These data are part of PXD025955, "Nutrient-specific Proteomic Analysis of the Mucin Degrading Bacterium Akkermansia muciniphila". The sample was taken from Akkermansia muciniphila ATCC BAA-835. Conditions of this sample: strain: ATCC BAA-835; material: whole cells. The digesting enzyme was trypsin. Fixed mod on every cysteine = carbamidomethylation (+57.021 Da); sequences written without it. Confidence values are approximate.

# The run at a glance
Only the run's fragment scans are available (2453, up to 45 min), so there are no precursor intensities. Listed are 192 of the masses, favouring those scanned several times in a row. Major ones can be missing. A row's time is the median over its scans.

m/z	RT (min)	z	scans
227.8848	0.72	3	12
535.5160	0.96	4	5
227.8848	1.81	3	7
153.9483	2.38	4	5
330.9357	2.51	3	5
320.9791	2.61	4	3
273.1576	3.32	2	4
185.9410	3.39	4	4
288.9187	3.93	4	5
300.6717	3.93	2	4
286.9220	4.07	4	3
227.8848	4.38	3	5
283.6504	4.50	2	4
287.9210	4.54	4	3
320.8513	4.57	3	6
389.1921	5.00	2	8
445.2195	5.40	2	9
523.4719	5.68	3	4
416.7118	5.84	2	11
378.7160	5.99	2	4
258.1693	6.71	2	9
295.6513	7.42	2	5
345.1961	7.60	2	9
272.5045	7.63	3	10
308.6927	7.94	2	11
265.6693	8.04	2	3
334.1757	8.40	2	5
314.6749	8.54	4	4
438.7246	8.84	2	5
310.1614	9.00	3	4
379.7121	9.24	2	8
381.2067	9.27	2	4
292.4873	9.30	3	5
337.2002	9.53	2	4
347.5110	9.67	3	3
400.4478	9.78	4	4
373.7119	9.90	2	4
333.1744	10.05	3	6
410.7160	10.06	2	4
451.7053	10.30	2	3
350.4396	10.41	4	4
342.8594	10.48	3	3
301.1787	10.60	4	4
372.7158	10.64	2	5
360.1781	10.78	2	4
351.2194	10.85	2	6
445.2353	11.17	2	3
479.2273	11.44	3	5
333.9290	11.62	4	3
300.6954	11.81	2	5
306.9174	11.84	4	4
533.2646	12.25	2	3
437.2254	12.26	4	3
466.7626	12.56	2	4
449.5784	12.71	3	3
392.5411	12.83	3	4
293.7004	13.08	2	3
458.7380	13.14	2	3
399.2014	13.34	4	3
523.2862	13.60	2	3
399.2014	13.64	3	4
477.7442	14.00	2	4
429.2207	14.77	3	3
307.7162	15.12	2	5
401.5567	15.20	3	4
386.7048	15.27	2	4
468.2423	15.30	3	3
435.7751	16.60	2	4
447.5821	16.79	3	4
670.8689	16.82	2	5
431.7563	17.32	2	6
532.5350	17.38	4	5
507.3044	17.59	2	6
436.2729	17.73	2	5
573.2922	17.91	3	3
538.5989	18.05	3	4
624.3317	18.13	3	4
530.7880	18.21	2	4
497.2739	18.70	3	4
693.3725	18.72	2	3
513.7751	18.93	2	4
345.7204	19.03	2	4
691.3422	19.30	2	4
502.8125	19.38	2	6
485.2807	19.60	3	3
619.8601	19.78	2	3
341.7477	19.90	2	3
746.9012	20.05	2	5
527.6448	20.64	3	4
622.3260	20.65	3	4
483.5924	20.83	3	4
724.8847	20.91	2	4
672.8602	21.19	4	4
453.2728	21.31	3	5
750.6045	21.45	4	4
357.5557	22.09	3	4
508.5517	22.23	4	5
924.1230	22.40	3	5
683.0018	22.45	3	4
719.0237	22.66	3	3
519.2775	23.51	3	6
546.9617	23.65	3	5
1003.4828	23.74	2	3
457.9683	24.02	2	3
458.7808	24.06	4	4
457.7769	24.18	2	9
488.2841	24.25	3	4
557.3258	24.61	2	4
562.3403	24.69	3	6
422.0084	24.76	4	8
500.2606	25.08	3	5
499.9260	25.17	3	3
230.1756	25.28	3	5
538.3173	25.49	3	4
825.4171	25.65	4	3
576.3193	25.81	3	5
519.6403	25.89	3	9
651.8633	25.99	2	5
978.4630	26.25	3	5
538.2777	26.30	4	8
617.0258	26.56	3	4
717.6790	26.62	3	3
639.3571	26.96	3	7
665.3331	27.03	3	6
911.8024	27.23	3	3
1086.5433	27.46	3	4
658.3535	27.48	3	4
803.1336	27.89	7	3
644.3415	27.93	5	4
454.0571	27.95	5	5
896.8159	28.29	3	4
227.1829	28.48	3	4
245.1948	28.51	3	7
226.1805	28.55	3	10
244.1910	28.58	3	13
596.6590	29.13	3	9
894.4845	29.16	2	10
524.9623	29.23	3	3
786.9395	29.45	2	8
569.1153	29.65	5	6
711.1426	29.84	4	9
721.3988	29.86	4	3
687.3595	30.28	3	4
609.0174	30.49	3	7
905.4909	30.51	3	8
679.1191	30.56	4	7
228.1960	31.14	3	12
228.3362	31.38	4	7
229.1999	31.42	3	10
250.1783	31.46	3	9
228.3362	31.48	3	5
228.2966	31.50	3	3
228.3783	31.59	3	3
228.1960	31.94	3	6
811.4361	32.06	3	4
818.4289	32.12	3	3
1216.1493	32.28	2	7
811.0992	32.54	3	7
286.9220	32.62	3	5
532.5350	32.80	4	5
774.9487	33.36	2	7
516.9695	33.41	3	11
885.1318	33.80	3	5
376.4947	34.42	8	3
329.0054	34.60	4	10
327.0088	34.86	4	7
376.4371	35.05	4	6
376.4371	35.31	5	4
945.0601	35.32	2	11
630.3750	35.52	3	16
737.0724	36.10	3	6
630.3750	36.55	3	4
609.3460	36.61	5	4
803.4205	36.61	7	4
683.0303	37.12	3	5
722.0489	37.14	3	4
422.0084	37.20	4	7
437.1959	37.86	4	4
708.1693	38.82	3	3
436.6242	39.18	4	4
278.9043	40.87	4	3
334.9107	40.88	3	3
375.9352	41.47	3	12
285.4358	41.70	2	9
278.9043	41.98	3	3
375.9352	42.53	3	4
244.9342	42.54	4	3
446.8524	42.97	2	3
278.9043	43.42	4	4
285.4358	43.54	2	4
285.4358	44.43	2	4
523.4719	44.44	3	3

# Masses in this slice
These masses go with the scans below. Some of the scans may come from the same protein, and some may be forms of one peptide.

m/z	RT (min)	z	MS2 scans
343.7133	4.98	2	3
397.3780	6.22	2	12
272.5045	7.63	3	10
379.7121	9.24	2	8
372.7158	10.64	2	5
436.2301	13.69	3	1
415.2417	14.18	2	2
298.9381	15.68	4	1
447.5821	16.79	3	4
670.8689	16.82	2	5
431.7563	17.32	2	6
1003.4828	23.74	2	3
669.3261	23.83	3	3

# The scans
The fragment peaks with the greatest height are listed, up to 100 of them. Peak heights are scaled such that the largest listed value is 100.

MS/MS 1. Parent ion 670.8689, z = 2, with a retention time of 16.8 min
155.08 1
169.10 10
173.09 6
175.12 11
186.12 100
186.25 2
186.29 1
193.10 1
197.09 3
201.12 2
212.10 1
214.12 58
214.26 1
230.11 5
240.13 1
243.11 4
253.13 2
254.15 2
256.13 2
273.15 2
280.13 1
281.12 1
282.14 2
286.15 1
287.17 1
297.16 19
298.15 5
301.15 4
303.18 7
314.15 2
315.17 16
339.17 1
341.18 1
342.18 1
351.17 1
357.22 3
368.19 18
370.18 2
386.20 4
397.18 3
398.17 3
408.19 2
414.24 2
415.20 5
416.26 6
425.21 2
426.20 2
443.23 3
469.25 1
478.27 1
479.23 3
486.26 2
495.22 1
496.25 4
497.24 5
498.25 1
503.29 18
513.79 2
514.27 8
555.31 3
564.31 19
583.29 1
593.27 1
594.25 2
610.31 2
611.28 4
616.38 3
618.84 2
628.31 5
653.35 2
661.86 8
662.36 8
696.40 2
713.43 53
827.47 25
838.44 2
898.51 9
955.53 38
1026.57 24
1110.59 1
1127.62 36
Best candidate: NVTAGANPISLQR
P(correct): 0.99
From: Chaperonin GroEL (groEL, B2UKV8)
Fragment matches:
- 155.08: internal-TA-18
- 173.09: internal-TA
- 175.12: y(1)
- 186.12: a(2)
- 197.09: b(2)-17
- 201.12: internal-VT
- 212.10: internal-NP
- 214.12: b(2)
- 230.11: internal-TAG
- 243.11: internal-GAN
- 286.15: y(2)-17
- 297.16: b(3)-18
- 301.15: internal-TAGA
- 303.18: y(2)
- 314.15: internal-AGAN
- 315.17: b(3)
- 357.22: y(6)^2
- 368.19: b(4)-18
- 386.20: b(4)
- 414.24: y(7)^2
- 416.26: y(3)
- 425.21: b(5)-18
- 426.20: b(5)-17
- 443.23: b(5)
- 478.27: y(9)^2
- 486.26: y(4)-17
- 496.25: b(6)-18
- 497.24: b(6)-17
- 503.29: y(4)
- 513.79: y(10)^2
- 514.27: b(6)
- 555.31: y(11)-18^2
- 564.31: y(11)^2
- 611.28: b(7)-17
- 616.38: y(5)
- 628.31: b(7)
- 661.86: parent-18^2
- 662.36: parent-17^2
- 696.40: y(6)-17
- 713.43: y(6)
- 827.47: y(7)
- 838.44: b(9)
- 898.51: y(8)
- 955.53: y(9)
- 1026.57: y(10)
- 1110.59: y(11)-17
- 1127.62: y(11)

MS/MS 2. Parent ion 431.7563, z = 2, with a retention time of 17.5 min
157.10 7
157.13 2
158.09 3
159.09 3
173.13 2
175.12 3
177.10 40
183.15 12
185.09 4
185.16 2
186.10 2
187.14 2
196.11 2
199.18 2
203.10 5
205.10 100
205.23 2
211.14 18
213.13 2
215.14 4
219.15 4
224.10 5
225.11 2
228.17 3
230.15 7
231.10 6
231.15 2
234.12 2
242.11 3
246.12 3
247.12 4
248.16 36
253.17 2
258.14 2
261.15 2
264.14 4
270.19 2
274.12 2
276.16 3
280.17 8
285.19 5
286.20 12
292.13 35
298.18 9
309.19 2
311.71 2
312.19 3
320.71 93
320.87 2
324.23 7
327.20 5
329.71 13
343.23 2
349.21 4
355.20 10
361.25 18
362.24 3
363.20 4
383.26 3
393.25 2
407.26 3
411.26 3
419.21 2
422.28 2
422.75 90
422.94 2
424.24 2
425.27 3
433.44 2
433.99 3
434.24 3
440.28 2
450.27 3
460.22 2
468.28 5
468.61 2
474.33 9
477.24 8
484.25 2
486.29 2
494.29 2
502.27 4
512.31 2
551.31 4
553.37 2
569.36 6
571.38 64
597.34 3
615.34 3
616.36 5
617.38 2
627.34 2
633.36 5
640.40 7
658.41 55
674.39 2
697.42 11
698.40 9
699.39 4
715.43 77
Best candidate: FGSPLITK
P(correct): 0.99
From: Chaperonin GroEL (groEL, B2UKV8)
Fragment matches:
- 157.10: internal-SP-28
- 177.10: a(2)
- 183.15: internal-PL-28
- 185.09: internal-SP
- 205.10: b(2)
- 211.14: internal-PL
- 215.14: internal-IT
- 230.15: y(2)-18
- 248.16: y(2)
- 264.14: a(3)
- 274.12: b(3)-18
- 286.20: y(5)^2
- 292.13: b(3)
- 320.71: y(6)-18^2
- 324.23: internal-PLI
- 329.71: y(6)^2
- 343.23: y(3)-18
- 349.21: y(7)-18^2
- 361.25: y(3)
- 411.26: internal-SPLI
- 422.75: parent-18^2
- 425.27: internal-PLIT
- 474.33: y(4)
- 502.27: b(5)
- 553.37: y(5)-18
- 571.38: y(5)
- 597.34: b(6)-18
- 615.34: b(6)
- 640.40: y(6)-18
- 658.41: y(6)
- 697.42: y(7)-18
- 715.43: y(7)

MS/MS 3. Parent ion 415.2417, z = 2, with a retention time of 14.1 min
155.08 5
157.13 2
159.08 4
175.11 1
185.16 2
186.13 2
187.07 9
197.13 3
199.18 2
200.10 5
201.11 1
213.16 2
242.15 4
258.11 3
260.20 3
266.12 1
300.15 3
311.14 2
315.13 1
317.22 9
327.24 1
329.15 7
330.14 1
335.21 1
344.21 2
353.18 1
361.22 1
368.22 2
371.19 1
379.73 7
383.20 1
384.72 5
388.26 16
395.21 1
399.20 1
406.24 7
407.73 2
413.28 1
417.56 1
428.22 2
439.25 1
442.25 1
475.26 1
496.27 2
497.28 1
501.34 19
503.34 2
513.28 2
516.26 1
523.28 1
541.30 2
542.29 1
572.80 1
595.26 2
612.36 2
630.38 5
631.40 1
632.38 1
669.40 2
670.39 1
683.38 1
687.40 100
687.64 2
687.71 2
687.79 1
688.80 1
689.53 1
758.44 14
Best candidate: AAGEIAGLK
P(correct): 0.99
From: Chaperone protein DnaK (dnaK, B2UKV6)
Fragment matches:
- 187.07: internal-GE
- 200.10: b(3)
- 242.15: internal-IAG
- 258.11: internal-AGE
- 260.20: y(2)
- 311.14: b(4)-18
- 317.22: y(3)
- 329.15: b(4)
- 344.21: y(7)^2
- 371.19: internal-AGEI
- 379.73: y(8)^2
- 388.26: y(4)
- 406.24: parent-18^2
- 501.34: y(5)
- 612.36: y(6)-18
- 630.38: y(6)
- 669.40: y(7)-18
- 683.38: b(8)
- 687.40: y(7)
- 758.44: y(8)

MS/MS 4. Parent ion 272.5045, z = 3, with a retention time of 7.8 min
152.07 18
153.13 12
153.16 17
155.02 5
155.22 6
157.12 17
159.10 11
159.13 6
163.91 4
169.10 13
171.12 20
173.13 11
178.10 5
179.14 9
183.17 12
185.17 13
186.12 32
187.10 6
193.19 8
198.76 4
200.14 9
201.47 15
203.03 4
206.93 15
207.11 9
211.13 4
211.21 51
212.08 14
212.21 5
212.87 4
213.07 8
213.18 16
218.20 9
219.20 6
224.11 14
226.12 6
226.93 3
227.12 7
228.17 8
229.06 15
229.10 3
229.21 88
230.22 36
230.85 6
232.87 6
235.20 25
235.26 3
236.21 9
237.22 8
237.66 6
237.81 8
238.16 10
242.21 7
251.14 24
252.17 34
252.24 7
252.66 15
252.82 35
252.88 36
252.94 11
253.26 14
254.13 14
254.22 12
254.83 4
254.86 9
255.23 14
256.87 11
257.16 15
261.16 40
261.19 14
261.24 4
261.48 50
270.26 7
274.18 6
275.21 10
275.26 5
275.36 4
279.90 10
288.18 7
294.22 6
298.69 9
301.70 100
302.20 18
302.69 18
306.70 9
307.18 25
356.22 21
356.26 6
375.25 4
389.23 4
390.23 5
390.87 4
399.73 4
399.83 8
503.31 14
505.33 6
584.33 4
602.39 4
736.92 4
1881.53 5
Best candidate: NVVIDKK
P(correct): 0.75
From: Chaperonin GroEL (groEL, B2UKV8), if the peptide is right
Fragment matches:
- 186.12: a(2)
- 201.47: y(5)^3
- 252.17: y(4)^2
- 275.21: y(2)
- 301.70: y(5)^2
- 390.23: y(3)
- 503.31: y(4)
- 602.39: y(5)

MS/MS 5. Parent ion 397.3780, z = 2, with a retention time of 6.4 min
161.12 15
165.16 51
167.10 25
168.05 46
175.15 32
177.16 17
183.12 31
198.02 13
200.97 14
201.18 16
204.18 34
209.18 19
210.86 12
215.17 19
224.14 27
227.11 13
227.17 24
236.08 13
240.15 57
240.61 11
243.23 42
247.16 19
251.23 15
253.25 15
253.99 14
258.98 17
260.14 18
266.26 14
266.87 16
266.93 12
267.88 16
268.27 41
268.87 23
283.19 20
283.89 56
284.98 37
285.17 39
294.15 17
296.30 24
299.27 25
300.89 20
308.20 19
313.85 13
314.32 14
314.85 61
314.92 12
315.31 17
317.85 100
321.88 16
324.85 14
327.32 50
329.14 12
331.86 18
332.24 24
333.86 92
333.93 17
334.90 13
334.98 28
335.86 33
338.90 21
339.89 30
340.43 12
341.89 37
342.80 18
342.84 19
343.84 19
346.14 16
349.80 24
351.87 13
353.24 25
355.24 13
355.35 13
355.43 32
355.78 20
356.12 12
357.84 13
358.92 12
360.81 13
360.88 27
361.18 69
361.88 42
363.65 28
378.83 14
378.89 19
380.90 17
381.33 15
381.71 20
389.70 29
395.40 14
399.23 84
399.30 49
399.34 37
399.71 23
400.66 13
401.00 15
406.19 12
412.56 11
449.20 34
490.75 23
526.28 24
Best candidate: no confident match

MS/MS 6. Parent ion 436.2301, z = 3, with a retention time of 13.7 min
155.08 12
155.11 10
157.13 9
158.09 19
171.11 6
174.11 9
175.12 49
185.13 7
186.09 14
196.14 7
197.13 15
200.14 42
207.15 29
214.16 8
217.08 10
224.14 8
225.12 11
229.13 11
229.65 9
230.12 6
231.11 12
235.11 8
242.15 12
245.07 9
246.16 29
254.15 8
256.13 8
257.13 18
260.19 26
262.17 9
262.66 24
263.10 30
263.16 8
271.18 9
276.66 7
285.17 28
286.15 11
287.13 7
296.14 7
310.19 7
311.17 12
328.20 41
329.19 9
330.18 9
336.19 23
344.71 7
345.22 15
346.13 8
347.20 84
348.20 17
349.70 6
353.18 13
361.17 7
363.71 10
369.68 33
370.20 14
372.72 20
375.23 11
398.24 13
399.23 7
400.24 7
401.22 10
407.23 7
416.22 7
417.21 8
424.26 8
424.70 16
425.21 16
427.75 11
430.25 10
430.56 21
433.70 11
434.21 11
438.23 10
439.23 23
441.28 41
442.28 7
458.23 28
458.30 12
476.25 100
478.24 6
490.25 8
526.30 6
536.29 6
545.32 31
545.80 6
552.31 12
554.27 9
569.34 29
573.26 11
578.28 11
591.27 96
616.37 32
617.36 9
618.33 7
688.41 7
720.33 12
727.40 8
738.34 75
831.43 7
Best candidate: AKQIQFDETAR
P(correct): 0.99
From: Chaperonin GroEL (groEL, B2UKV8)
Fragment matches:
- 158.09: y(1)-17
- 174.11: y(3)^2
- 175.12: y(1)
- 200.14: b(2)
- 214.16: internal-QI-28
- 229.13: y(2)-17
- 235.11: internal-FD-28
- 242.15: internal-QI
- 246.16: y(2)
- 263.10: internal-FD
- 276.66: b(5)-17^2
- 285.17: b(5)^2
- 287.13: y(5)-18^2
- 296.14: y(5)^2
- 310.19: b(3)-18
- 311.17: b(3)-17
- 328.20: b(3)
- 329.19: y(3)-18
- 330.18: y(3)-17
- 347.20: y(3)
- 349.70: b(6)-18^2
- 369.68: y(6)^2
- 416.22: b(7)^2
- 424.26: b(4)-17
- 424.70: y(7)-18^2
- 430.56: parent-17^3
- 433.70: y(7)^2
- 441.28: b(4)
- 458.23: y(4)-18
- 476.25: y(4)
- 490.25: y(8)^2
- 552.31: b(5)-17
- 554.27: y(9)^2
- 569.34: b(5)
- 573.26: y(5)-18
- 591.27: y(5)
- 618.33: y(10)^2
- 720.33: y(6)-18
- 738.34: y(6)
- 831.43: b(7)

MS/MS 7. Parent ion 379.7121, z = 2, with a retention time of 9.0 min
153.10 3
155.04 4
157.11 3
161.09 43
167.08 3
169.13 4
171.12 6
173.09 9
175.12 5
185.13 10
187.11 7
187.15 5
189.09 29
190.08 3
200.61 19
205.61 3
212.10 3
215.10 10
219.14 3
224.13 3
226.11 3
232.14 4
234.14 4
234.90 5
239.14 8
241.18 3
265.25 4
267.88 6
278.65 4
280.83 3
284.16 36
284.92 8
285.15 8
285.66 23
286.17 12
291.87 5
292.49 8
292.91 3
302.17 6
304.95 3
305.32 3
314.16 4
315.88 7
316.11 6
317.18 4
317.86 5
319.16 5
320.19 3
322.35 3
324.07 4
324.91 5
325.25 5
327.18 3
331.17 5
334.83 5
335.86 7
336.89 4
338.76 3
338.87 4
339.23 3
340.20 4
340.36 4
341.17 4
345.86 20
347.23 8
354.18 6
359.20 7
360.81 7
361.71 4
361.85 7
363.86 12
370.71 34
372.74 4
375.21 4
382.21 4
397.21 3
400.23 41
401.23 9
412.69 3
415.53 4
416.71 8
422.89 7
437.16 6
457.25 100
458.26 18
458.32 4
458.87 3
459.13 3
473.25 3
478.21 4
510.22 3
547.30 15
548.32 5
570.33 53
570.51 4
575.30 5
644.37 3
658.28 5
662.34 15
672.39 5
Best candidate: STLGPAGR
P(correct): 0.90
From: Chaperonin GroEL (groEL, B2UKV8)
Fragment matches:
- 157.11: y(1)-18
- 161.09: a(2)
- 175.12: y(1)
- 189.09: b(2)
- 232.14: y(2)
- 284.16: b(3)-18
- 302.17: b(3)
- 359.20: b(4)
- 370.71: parent-18^2
- 400.23: y(4)
- 457.25: y(5)
- 570.33: y(6)

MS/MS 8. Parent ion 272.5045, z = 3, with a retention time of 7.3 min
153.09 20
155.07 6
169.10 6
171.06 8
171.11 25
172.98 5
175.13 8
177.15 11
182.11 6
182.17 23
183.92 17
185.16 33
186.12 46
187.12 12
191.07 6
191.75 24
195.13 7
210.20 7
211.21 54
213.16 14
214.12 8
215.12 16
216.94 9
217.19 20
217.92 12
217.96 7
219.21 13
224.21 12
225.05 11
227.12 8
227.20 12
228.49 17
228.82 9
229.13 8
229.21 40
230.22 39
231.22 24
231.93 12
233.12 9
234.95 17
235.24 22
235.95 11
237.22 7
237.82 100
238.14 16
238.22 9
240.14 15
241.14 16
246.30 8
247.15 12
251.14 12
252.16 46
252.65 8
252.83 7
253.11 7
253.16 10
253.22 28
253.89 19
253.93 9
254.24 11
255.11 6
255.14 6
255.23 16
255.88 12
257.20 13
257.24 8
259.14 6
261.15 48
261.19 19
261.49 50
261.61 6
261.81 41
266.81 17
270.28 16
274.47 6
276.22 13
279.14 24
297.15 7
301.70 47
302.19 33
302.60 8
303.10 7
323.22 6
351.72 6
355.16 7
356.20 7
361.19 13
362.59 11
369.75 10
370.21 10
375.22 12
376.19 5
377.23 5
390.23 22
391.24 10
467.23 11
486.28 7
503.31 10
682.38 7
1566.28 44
Best candidate: NVVIDKK
P(correct): 0.65
From: Chaperonin GroEL (groEL, B2UKV8), if the peptide is right
Fragment matches:
- 186.12: a(2)
- 214.12: b(2)
- 252.16: y(4)^2
- 301.70: y(5)^2
- 390.23: y(3)
- 503.31: y(4)

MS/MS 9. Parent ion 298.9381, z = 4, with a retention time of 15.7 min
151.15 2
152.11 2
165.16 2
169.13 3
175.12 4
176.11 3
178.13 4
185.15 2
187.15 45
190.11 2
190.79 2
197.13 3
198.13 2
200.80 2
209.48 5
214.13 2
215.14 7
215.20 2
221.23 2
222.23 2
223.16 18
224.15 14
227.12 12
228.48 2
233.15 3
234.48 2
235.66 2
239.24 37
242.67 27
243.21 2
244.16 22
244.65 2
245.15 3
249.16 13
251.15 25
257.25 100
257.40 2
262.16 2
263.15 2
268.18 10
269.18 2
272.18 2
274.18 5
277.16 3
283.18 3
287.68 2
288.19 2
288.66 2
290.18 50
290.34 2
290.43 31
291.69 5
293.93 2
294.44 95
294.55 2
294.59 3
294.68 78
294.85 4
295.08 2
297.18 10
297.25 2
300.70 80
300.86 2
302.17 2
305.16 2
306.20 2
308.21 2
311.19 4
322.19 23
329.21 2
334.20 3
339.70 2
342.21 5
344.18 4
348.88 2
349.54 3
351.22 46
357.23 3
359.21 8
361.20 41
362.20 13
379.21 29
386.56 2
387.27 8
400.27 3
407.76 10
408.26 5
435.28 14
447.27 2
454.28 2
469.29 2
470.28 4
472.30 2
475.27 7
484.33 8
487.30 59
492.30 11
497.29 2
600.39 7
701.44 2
Best candidate: HIQLTLSRPK
P(correct): 0.90
From: Chaperone protein DnaK (dnaK, B2UKV6)
Fragment matches:
- 187.15: internal-LT-28
- 190.11: b(3)^2
- 197.13: internal-LT-18
- 200.80: y(5)^3
- 215.14: internal-LT
- 223.16: a(2)
- 234.48: y(6)^3
- 244.16: y(4)^2
- 251.15: b(2)
- 272.18: y(7)^3
- 288.66: b(5)-17^2
- 291.69: y(5)-18^2
- 294.44: parent-18^4
- 294.68: parent-17^4
- 297.18: b(5)^2
- 300.70: y(5)^2
- 342.21: y(6)-18^2
- 349.54: b(9)^3
- 351.22: y(6)^2
- 357.23: internal-LSR
- 361.20: b(3)-18
- 379.21: b(3)
- 400.27: y(3)
- 407.76: y(7)^2
- 469.29: y(4)-18
- 470.28: y(4)-17
- 475.27: b(4)-17
- 487.30: y(4)
- 492.30: b(4)
- 600.39: y(5)
- 701.44: y(6)

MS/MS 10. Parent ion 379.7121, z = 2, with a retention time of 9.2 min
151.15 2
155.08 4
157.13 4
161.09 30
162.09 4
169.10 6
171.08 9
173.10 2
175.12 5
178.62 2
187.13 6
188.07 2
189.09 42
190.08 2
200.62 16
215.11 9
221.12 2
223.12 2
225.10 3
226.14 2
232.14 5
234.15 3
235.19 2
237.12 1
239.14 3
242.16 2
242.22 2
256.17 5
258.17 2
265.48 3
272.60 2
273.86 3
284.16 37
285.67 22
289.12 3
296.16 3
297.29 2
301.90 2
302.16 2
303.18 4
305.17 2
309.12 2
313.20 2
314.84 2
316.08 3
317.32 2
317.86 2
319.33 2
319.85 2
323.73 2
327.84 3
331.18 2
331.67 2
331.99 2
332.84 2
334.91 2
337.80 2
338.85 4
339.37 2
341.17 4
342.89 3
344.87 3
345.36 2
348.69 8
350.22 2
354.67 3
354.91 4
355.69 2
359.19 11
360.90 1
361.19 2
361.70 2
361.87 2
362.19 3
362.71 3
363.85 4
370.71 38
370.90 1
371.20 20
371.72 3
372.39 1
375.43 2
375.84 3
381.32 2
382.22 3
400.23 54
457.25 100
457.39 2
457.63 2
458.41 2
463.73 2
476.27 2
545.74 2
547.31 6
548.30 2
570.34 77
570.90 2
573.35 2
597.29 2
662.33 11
Same precursor as scan 7 and at about the same time. Shared peaks include that scan's b(2), b(4), y(1), y(2), y(4), y(5) and y(6).
Best candidate: STLGPAGR
P(correct): 0.99
From: Chaperonin GroEL (groEL, B2UKV8)
Fragment matches:
- 155.08: internal-GP
- 161.09: a(2)
- 169.10: internal-PA
- 171.08: b(2)-18
- 175.12: y(1)
- 189.09: b(2)
- 200.62: y(4)^2
- 232.14: y(2)
- 284.16: b(3)-18
- 285.67: y(6)^2
- 303.18: y(3)
- 359.19: b(4)
- 370.71: parent-18^2
- 371.20: parent-17^2
- 382.22: y(4)-18
- 400.23: y(4)
- 457.25: y(5)
- 570.34: y(6)

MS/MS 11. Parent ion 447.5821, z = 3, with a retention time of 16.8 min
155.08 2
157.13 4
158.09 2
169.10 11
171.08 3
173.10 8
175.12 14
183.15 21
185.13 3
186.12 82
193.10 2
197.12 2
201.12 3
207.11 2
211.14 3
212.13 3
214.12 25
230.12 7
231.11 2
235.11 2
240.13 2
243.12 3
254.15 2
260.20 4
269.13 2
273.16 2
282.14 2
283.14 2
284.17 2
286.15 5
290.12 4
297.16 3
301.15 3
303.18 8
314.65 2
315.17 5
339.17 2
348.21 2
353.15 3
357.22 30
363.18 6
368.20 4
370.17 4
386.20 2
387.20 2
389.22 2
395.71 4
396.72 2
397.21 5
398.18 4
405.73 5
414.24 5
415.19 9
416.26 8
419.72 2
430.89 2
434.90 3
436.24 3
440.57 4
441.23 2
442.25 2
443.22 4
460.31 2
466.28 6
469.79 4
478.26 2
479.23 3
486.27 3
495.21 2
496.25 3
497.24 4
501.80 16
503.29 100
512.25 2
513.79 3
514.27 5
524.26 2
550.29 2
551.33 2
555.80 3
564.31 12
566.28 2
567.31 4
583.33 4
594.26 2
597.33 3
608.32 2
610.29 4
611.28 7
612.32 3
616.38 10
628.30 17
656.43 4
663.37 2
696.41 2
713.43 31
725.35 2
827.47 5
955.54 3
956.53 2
The same neutral mass as scan 1, in a different charge state and at about the same time. Recurring here: that scan's y(6), y(6)^2, y(7), y(7)^2, y(9), y(9)^2, y(10)^2 and y(11)^2.
Best candidate: NVTAGANPISLQR
P(correct): 0.99
From: Chaperonin GroEL (groEL, B2UKV8)
Fragment matches:
- 158.09: y(1)-17
- 175.12: y(1)
- 186.12: a(2)
- 201.12: internal-VT
- 214.12: b(2)
- 230.12: internal-TAG
- 283.14: internal-ANP
- 286.15: y(2)-17
- 297.16: b(3)-18
- 301.15: internal-TAGA
- 303.18: y(2)
- 315.17: b(3)
- 348.21: y(6)-18^2
- 357.22: y(6)^2
- 386.20: b(4)
- 405.73: y(7)-17^2
- 414.24: y(7)^2
- 416.26: y(3)
- 443.22: b(5)
- 478.26: y(9)^2
- 486.27: y(4)-17
- 496.25: b(6)-18
- 497.24: b(6)-17
- 503.29: y(4)
- 513.79: y(10)^2
- 514.27: b(6)
- 555.80: y(11)-17^2
- 564.31: y(11)^2
- 610.29: b(7)-18
- 611.28: b(7)-17
- 616.38: y(5)
- 628.30: b(7)
- 696.41: y(6)-17
- 713.43: y(6)
- 725.35: b(8)
- 827.47: y(7)
- 955.54: y(9)

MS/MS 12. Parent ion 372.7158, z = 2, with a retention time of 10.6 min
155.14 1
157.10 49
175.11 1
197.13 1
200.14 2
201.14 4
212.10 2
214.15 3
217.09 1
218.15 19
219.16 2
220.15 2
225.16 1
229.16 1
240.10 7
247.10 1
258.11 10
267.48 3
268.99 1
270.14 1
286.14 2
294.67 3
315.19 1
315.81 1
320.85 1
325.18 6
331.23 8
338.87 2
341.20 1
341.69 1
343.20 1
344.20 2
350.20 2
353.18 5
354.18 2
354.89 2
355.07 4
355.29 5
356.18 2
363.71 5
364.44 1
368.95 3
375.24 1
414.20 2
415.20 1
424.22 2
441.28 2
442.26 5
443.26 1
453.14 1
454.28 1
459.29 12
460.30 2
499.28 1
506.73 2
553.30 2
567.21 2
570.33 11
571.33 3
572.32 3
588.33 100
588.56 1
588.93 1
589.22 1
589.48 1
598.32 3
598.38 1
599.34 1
Best candidate: GVEQIAK
P(correct): 0.90
From: Chaperonin GroEL (groEL, B2UKV8)
Fragment matches:
- 157.10: b(2)
- 200.14: y(2)-18
- 218.15: y(2)
- 240.10: internal-EQ-18
- 258.11: internal-EQ
- 286.14: b(3)
- 294.67: y(5)^2
- 331.23: y(3)
- 344.20: y(6)^2
- 363.71: parent-18^2
- 414.20: b(4)
- 442.26: y(4)-17
- 459.29: y(4)
- 570.33: y(5)-18
- 588.33: y(5)
- 598.32: b(6)

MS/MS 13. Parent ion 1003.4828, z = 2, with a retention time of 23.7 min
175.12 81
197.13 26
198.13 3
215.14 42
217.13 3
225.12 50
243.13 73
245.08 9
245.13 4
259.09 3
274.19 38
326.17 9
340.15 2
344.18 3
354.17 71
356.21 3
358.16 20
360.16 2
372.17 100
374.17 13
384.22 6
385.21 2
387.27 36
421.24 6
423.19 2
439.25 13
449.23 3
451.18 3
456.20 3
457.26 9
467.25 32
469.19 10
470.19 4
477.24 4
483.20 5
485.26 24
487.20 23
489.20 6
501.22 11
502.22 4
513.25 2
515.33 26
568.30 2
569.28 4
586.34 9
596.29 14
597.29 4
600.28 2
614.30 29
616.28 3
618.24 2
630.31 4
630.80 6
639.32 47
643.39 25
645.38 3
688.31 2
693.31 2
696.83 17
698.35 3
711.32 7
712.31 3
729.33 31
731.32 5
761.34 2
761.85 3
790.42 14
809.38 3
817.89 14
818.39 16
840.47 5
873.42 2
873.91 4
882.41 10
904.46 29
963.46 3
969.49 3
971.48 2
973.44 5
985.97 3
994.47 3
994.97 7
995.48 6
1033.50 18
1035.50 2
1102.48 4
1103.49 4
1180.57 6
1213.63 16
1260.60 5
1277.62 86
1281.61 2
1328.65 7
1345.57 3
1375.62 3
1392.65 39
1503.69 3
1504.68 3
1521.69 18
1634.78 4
Best candidate: EIELEDPFENM[Oxidation]GAQLVR
P(correct): 0.99
From: Chaperonin GroEL (groEL, B2UKV8)
Fragment matches:
- 175.12: y(1)
- 215.14: a(2)
- 217.13: internal-PF-28
- 225.12: b(2)-18
- 243.13: b(2)
- 245.08: internal-ED
- 245.13: internal-PF
- 274.19: y(2)
- 340.15: internal-LED-18
- 344.18: a(3)
- 354.17: b(3)-18
- 358.16: internal-LED
- 360.16: internal-DPF
- 372.17: b(3)
- 387.27: y(3)
- 457.26: a(4)
- 467.25: b(4)-18
- 485.26: b(4)
- 487.20: internal-ELED
- 515.33: y(4)
- 596.29: b(5)-18
- 614.30: b(5)
- 630.31: y(11)-18^2
- 630.80: y(11)-17^2
- 639.32: y(11)^2
- 643.39: y(6)
- 696.83: y(12)^2
- 711.32: b(6)-18
- 729.33: b(6)
- 761.34: y(13)^2
- 761.85: y(13)^2 iso1
- 790.42: y(7)
- 809.38: y(14)-17^2
- 817.89: y(14)^2
- 818.39: y(14)^2 iso1
- 840.47: y(8)-64
- 873.42: y(15)-18^2
- 873.91: y(15)-17^2
- 882.41: y(15)^2
- 904.46: y(8)
- 971.48: parent-64^2
- 973.44: b(8)
- 994.47: parent-18^2
- 994.97: parent-17^2
- 1033.50: y(9)
- 1102.48: b(9)
- 1103.49: b(9) iso1
- 1180.57: y(10)
- 1213.63: y(11)-64
- 1260.60: y(11)-17
- 1277.62: y(11)
- 1328.65: y(12)-64
- 1345.57: b(11)-18
- 1375.62: y(12)-17
- 1392.65: y(12)
- 1503.69: y(13)-18
- 1504.68: y(13)-18 iso1
- 1521.69: y(13)
- 1634.78: y(14)

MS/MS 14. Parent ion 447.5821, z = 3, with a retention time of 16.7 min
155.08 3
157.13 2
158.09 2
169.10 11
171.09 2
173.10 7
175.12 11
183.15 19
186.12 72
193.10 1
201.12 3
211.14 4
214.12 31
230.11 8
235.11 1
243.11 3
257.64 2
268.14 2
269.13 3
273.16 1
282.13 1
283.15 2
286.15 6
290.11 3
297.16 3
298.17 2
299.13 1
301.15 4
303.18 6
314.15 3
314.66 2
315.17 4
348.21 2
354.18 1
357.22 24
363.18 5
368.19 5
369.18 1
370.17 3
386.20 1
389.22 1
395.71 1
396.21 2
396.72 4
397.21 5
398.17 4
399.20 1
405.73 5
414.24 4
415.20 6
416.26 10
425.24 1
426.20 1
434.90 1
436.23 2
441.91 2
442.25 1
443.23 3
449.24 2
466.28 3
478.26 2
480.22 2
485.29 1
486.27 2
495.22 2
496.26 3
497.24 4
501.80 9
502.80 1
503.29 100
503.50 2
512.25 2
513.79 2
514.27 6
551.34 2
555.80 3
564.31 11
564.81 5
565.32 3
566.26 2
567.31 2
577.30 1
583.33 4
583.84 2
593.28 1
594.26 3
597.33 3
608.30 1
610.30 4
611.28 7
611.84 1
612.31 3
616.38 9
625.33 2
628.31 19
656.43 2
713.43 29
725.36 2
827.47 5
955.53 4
The same precursor as scan 11 and at about the same time. Recurring here: that scan's y(6), y(6)^2, y(7), y(7)^2, y(9), y(9)^2, y(10)^2 and y(11)^2.
Best candidate: NVTAGANPISLQR
P(correct): 0.99
From: Chaperonin GroEL (groEL, B2UKV8)
Fragment matches:
- 158.09: y(1)-17
- 175.12: y(1)
- 183.15: internal-PI-28
- 186.12: a(2)
- 201.12: internal-VT
- 211.14: internal-PI
- 214.12: b(2)
- 230.11: internal-TAG
- 243.11: internal-GAN
- 286.15: y(2)-17
- 297.16: b(3)-18
- 303.18: y(2)
- 314.15: internal-AGAN
- 315.17: b(3)
- 348.21: y(6)-18^2
- 357.22: y(6)^2
- 368.19: b(4)-18
- 369.18: b(4)-17
- 386.20: b(4)
- 405.73: y(7)-17^2
- 414.24: y(7)^2
- 416.26: y(3)
- 426.20: b(5)-17
- 441.91: parent-17^3
- 443.23: b(5)
- 478.26: y(9)^2
- 485.29: y(4)-18
- 486.27: y(4)-17
- 496.26: b(6)-18
- 497.24: b(6)-17
- 503.29: y(4)
- 513.79: y(10)^2
- 514.27: b(6)
- 555.80: y(11)-17^2
- 564.31: y(11)^2
- 610.30: b(7)-18
- 611.28: b(7)-17
- 616.38: y(5)
- 628.31: b(7)
- 713.43: y(6)
- 725.36: b(8)
- 827.47: y(7)
- 955.53: y(9)

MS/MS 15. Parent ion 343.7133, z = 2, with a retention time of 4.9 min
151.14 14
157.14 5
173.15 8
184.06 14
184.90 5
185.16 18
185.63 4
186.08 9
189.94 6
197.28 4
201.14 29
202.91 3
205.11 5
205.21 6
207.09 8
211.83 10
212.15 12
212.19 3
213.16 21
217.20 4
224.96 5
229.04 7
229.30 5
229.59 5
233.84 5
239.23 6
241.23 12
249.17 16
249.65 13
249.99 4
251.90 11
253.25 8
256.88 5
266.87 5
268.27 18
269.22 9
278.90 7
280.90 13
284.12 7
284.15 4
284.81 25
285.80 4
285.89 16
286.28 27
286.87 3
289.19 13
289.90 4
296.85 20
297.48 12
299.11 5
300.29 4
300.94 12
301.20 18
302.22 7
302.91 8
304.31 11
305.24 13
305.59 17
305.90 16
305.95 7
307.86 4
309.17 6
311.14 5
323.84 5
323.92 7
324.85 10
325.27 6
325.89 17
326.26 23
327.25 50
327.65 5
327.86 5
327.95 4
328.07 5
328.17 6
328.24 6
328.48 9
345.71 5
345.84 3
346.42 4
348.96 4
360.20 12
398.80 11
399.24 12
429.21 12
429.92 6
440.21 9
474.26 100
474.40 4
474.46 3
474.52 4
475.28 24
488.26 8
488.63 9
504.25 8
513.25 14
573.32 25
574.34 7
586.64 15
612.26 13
Best candidate: unidentified

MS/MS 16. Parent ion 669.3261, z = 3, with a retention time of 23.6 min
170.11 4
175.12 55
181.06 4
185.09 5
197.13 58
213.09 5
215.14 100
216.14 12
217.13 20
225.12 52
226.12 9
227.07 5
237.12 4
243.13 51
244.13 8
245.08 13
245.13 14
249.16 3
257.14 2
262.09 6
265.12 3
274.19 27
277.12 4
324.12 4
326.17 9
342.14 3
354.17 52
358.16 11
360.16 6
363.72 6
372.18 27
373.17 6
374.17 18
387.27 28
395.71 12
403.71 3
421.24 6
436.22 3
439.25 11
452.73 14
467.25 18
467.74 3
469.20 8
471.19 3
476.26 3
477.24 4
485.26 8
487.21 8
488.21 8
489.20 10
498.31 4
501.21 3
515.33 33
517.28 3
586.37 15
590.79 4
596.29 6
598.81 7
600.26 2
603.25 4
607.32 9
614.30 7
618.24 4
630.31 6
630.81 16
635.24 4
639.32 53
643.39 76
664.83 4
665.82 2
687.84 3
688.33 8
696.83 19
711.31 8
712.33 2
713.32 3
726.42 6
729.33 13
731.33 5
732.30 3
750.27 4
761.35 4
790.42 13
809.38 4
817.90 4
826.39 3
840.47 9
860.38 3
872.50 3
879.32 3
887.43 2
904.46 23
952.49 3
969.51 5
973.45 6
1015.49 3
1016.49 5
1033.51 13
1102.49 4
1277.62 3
The same neutral mass as scan 13, in a different charge state and at about the same time. The peaks in common include scan 13's y(7), y(8), y(9), y(11), y(11)^2, y(12)^2, y(13)^2 and y(14)^2.
Best candidate: EIELEDPFENM[Oxidation]GAQLVR
P(correct): 0.99
From: Chaperonin GroEL (groEL, B2UKV8)
Fragment matches:
- 175.12: y(1)
- 185.09: internal-DP-28
- 213.09: internal-DP
- 215.14: a(2)
- 216.14: a(2) iso1
- 217.13: internal-PF-28
- 225.12: b(2)-18
- 243.13: b(2)
- 245.08: internal-ED
- 245.13: internal-PF
- 262.09: internal-NM[Oxidation]
- 274.19: y(2)
- 277.12: internal-FE
- 354.17: b(3)-18
- 358.16: internal-LED
- 360.16: internal-DPF
- 363.72: y(7)-64^2
- 372.18: b(3)
- 374.17: internal-PFE
- 387.27: y(3)
- 395.71: y(7)^2
- 452.73: y(8)^2
- 467.25: b(4)-18
- 485.26: b(4)
- 487.21: internal-ELED
- 488.21: internal-PFEN
- 498.31: y(4)-17
- 515.33: y(4)
- 586.37: y(5)
- 590.79: y(10)^2
- 596.29: b(5)-18
- 607.32: y(11)-64^2
- 614.30: b(5)
- 630.31: y(11)-18^2
- 630.81: y(11)-17^2
- 635.24: internal-PFENM[Oxidation]
- 639.32: y(11)^2
- 643.39: y(6)
- 664.83: y(12)-64^2
- 688.33: y(12)-17^2
- 696.83: y(12)^2
- 711.31: b(6)-18
- 726.42: y(7)-64
- 729.33: b(6)
- 761.35: y(13)^2
- 790.42: y(7)
- 809.38: y(14)-17^2
- 817.90: y(14)^2
- 826.39: b(7)
- 840.47: y(8)-64
- 904.46: y(8)
- 969.51: y(9)-64
- 973.45: b(8)
- 1016.49: y(9)-17
- 1033.51: y(9)
- 1102.49: b(9)
- 1277.62: y(11)

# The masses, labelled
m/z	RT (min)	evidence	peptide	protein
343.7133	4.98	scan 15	unlabelled	-
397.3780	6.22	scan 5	unlabelled	-
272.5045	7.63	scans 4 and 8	NVVIDKK (uncertain)	groEL, if the peptide is right
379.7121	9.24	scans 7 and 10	STLGPAGR	groEL
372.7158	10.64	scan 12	GVEQIAK	groEL
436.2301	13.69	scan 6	AKQIQFDETAR	groEL
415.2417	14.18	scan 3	AAGEIAGLK	dnaK
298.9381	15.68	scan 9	HIQLTLSRPK	dnaK
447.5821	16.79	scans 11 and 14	NVTAGANPISLQR	groEL
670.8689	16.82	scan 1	NVTAGANPISLQR	groEL
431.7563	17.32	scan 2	FGSPLITK	groEL
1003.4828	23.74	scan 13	EIELEDPFENM[Oxidation]GAQLVR	groEL
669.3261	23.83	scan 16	EIELEDPFENM[Oxidation]GAQLVR	groEL

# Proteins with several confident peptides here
- Scans 1, 2, 6, 7, 10, 11, 12, 13, 14 and 16: 6 peptides of Chaperonin GroEL (groEL, B2UKV8). These scans cover residues 2-12, 18-24, 28-35, 43-50, 58-74 and 105-117 of its 550 residues. Scans 4 and 8 may belong here too.
- Scans 3 and 9: 2 peptides of Chaperone protein DnaK (dnaK, B2UKV6). These scans cover residues 158-166 and 292-301 of its 642 residues.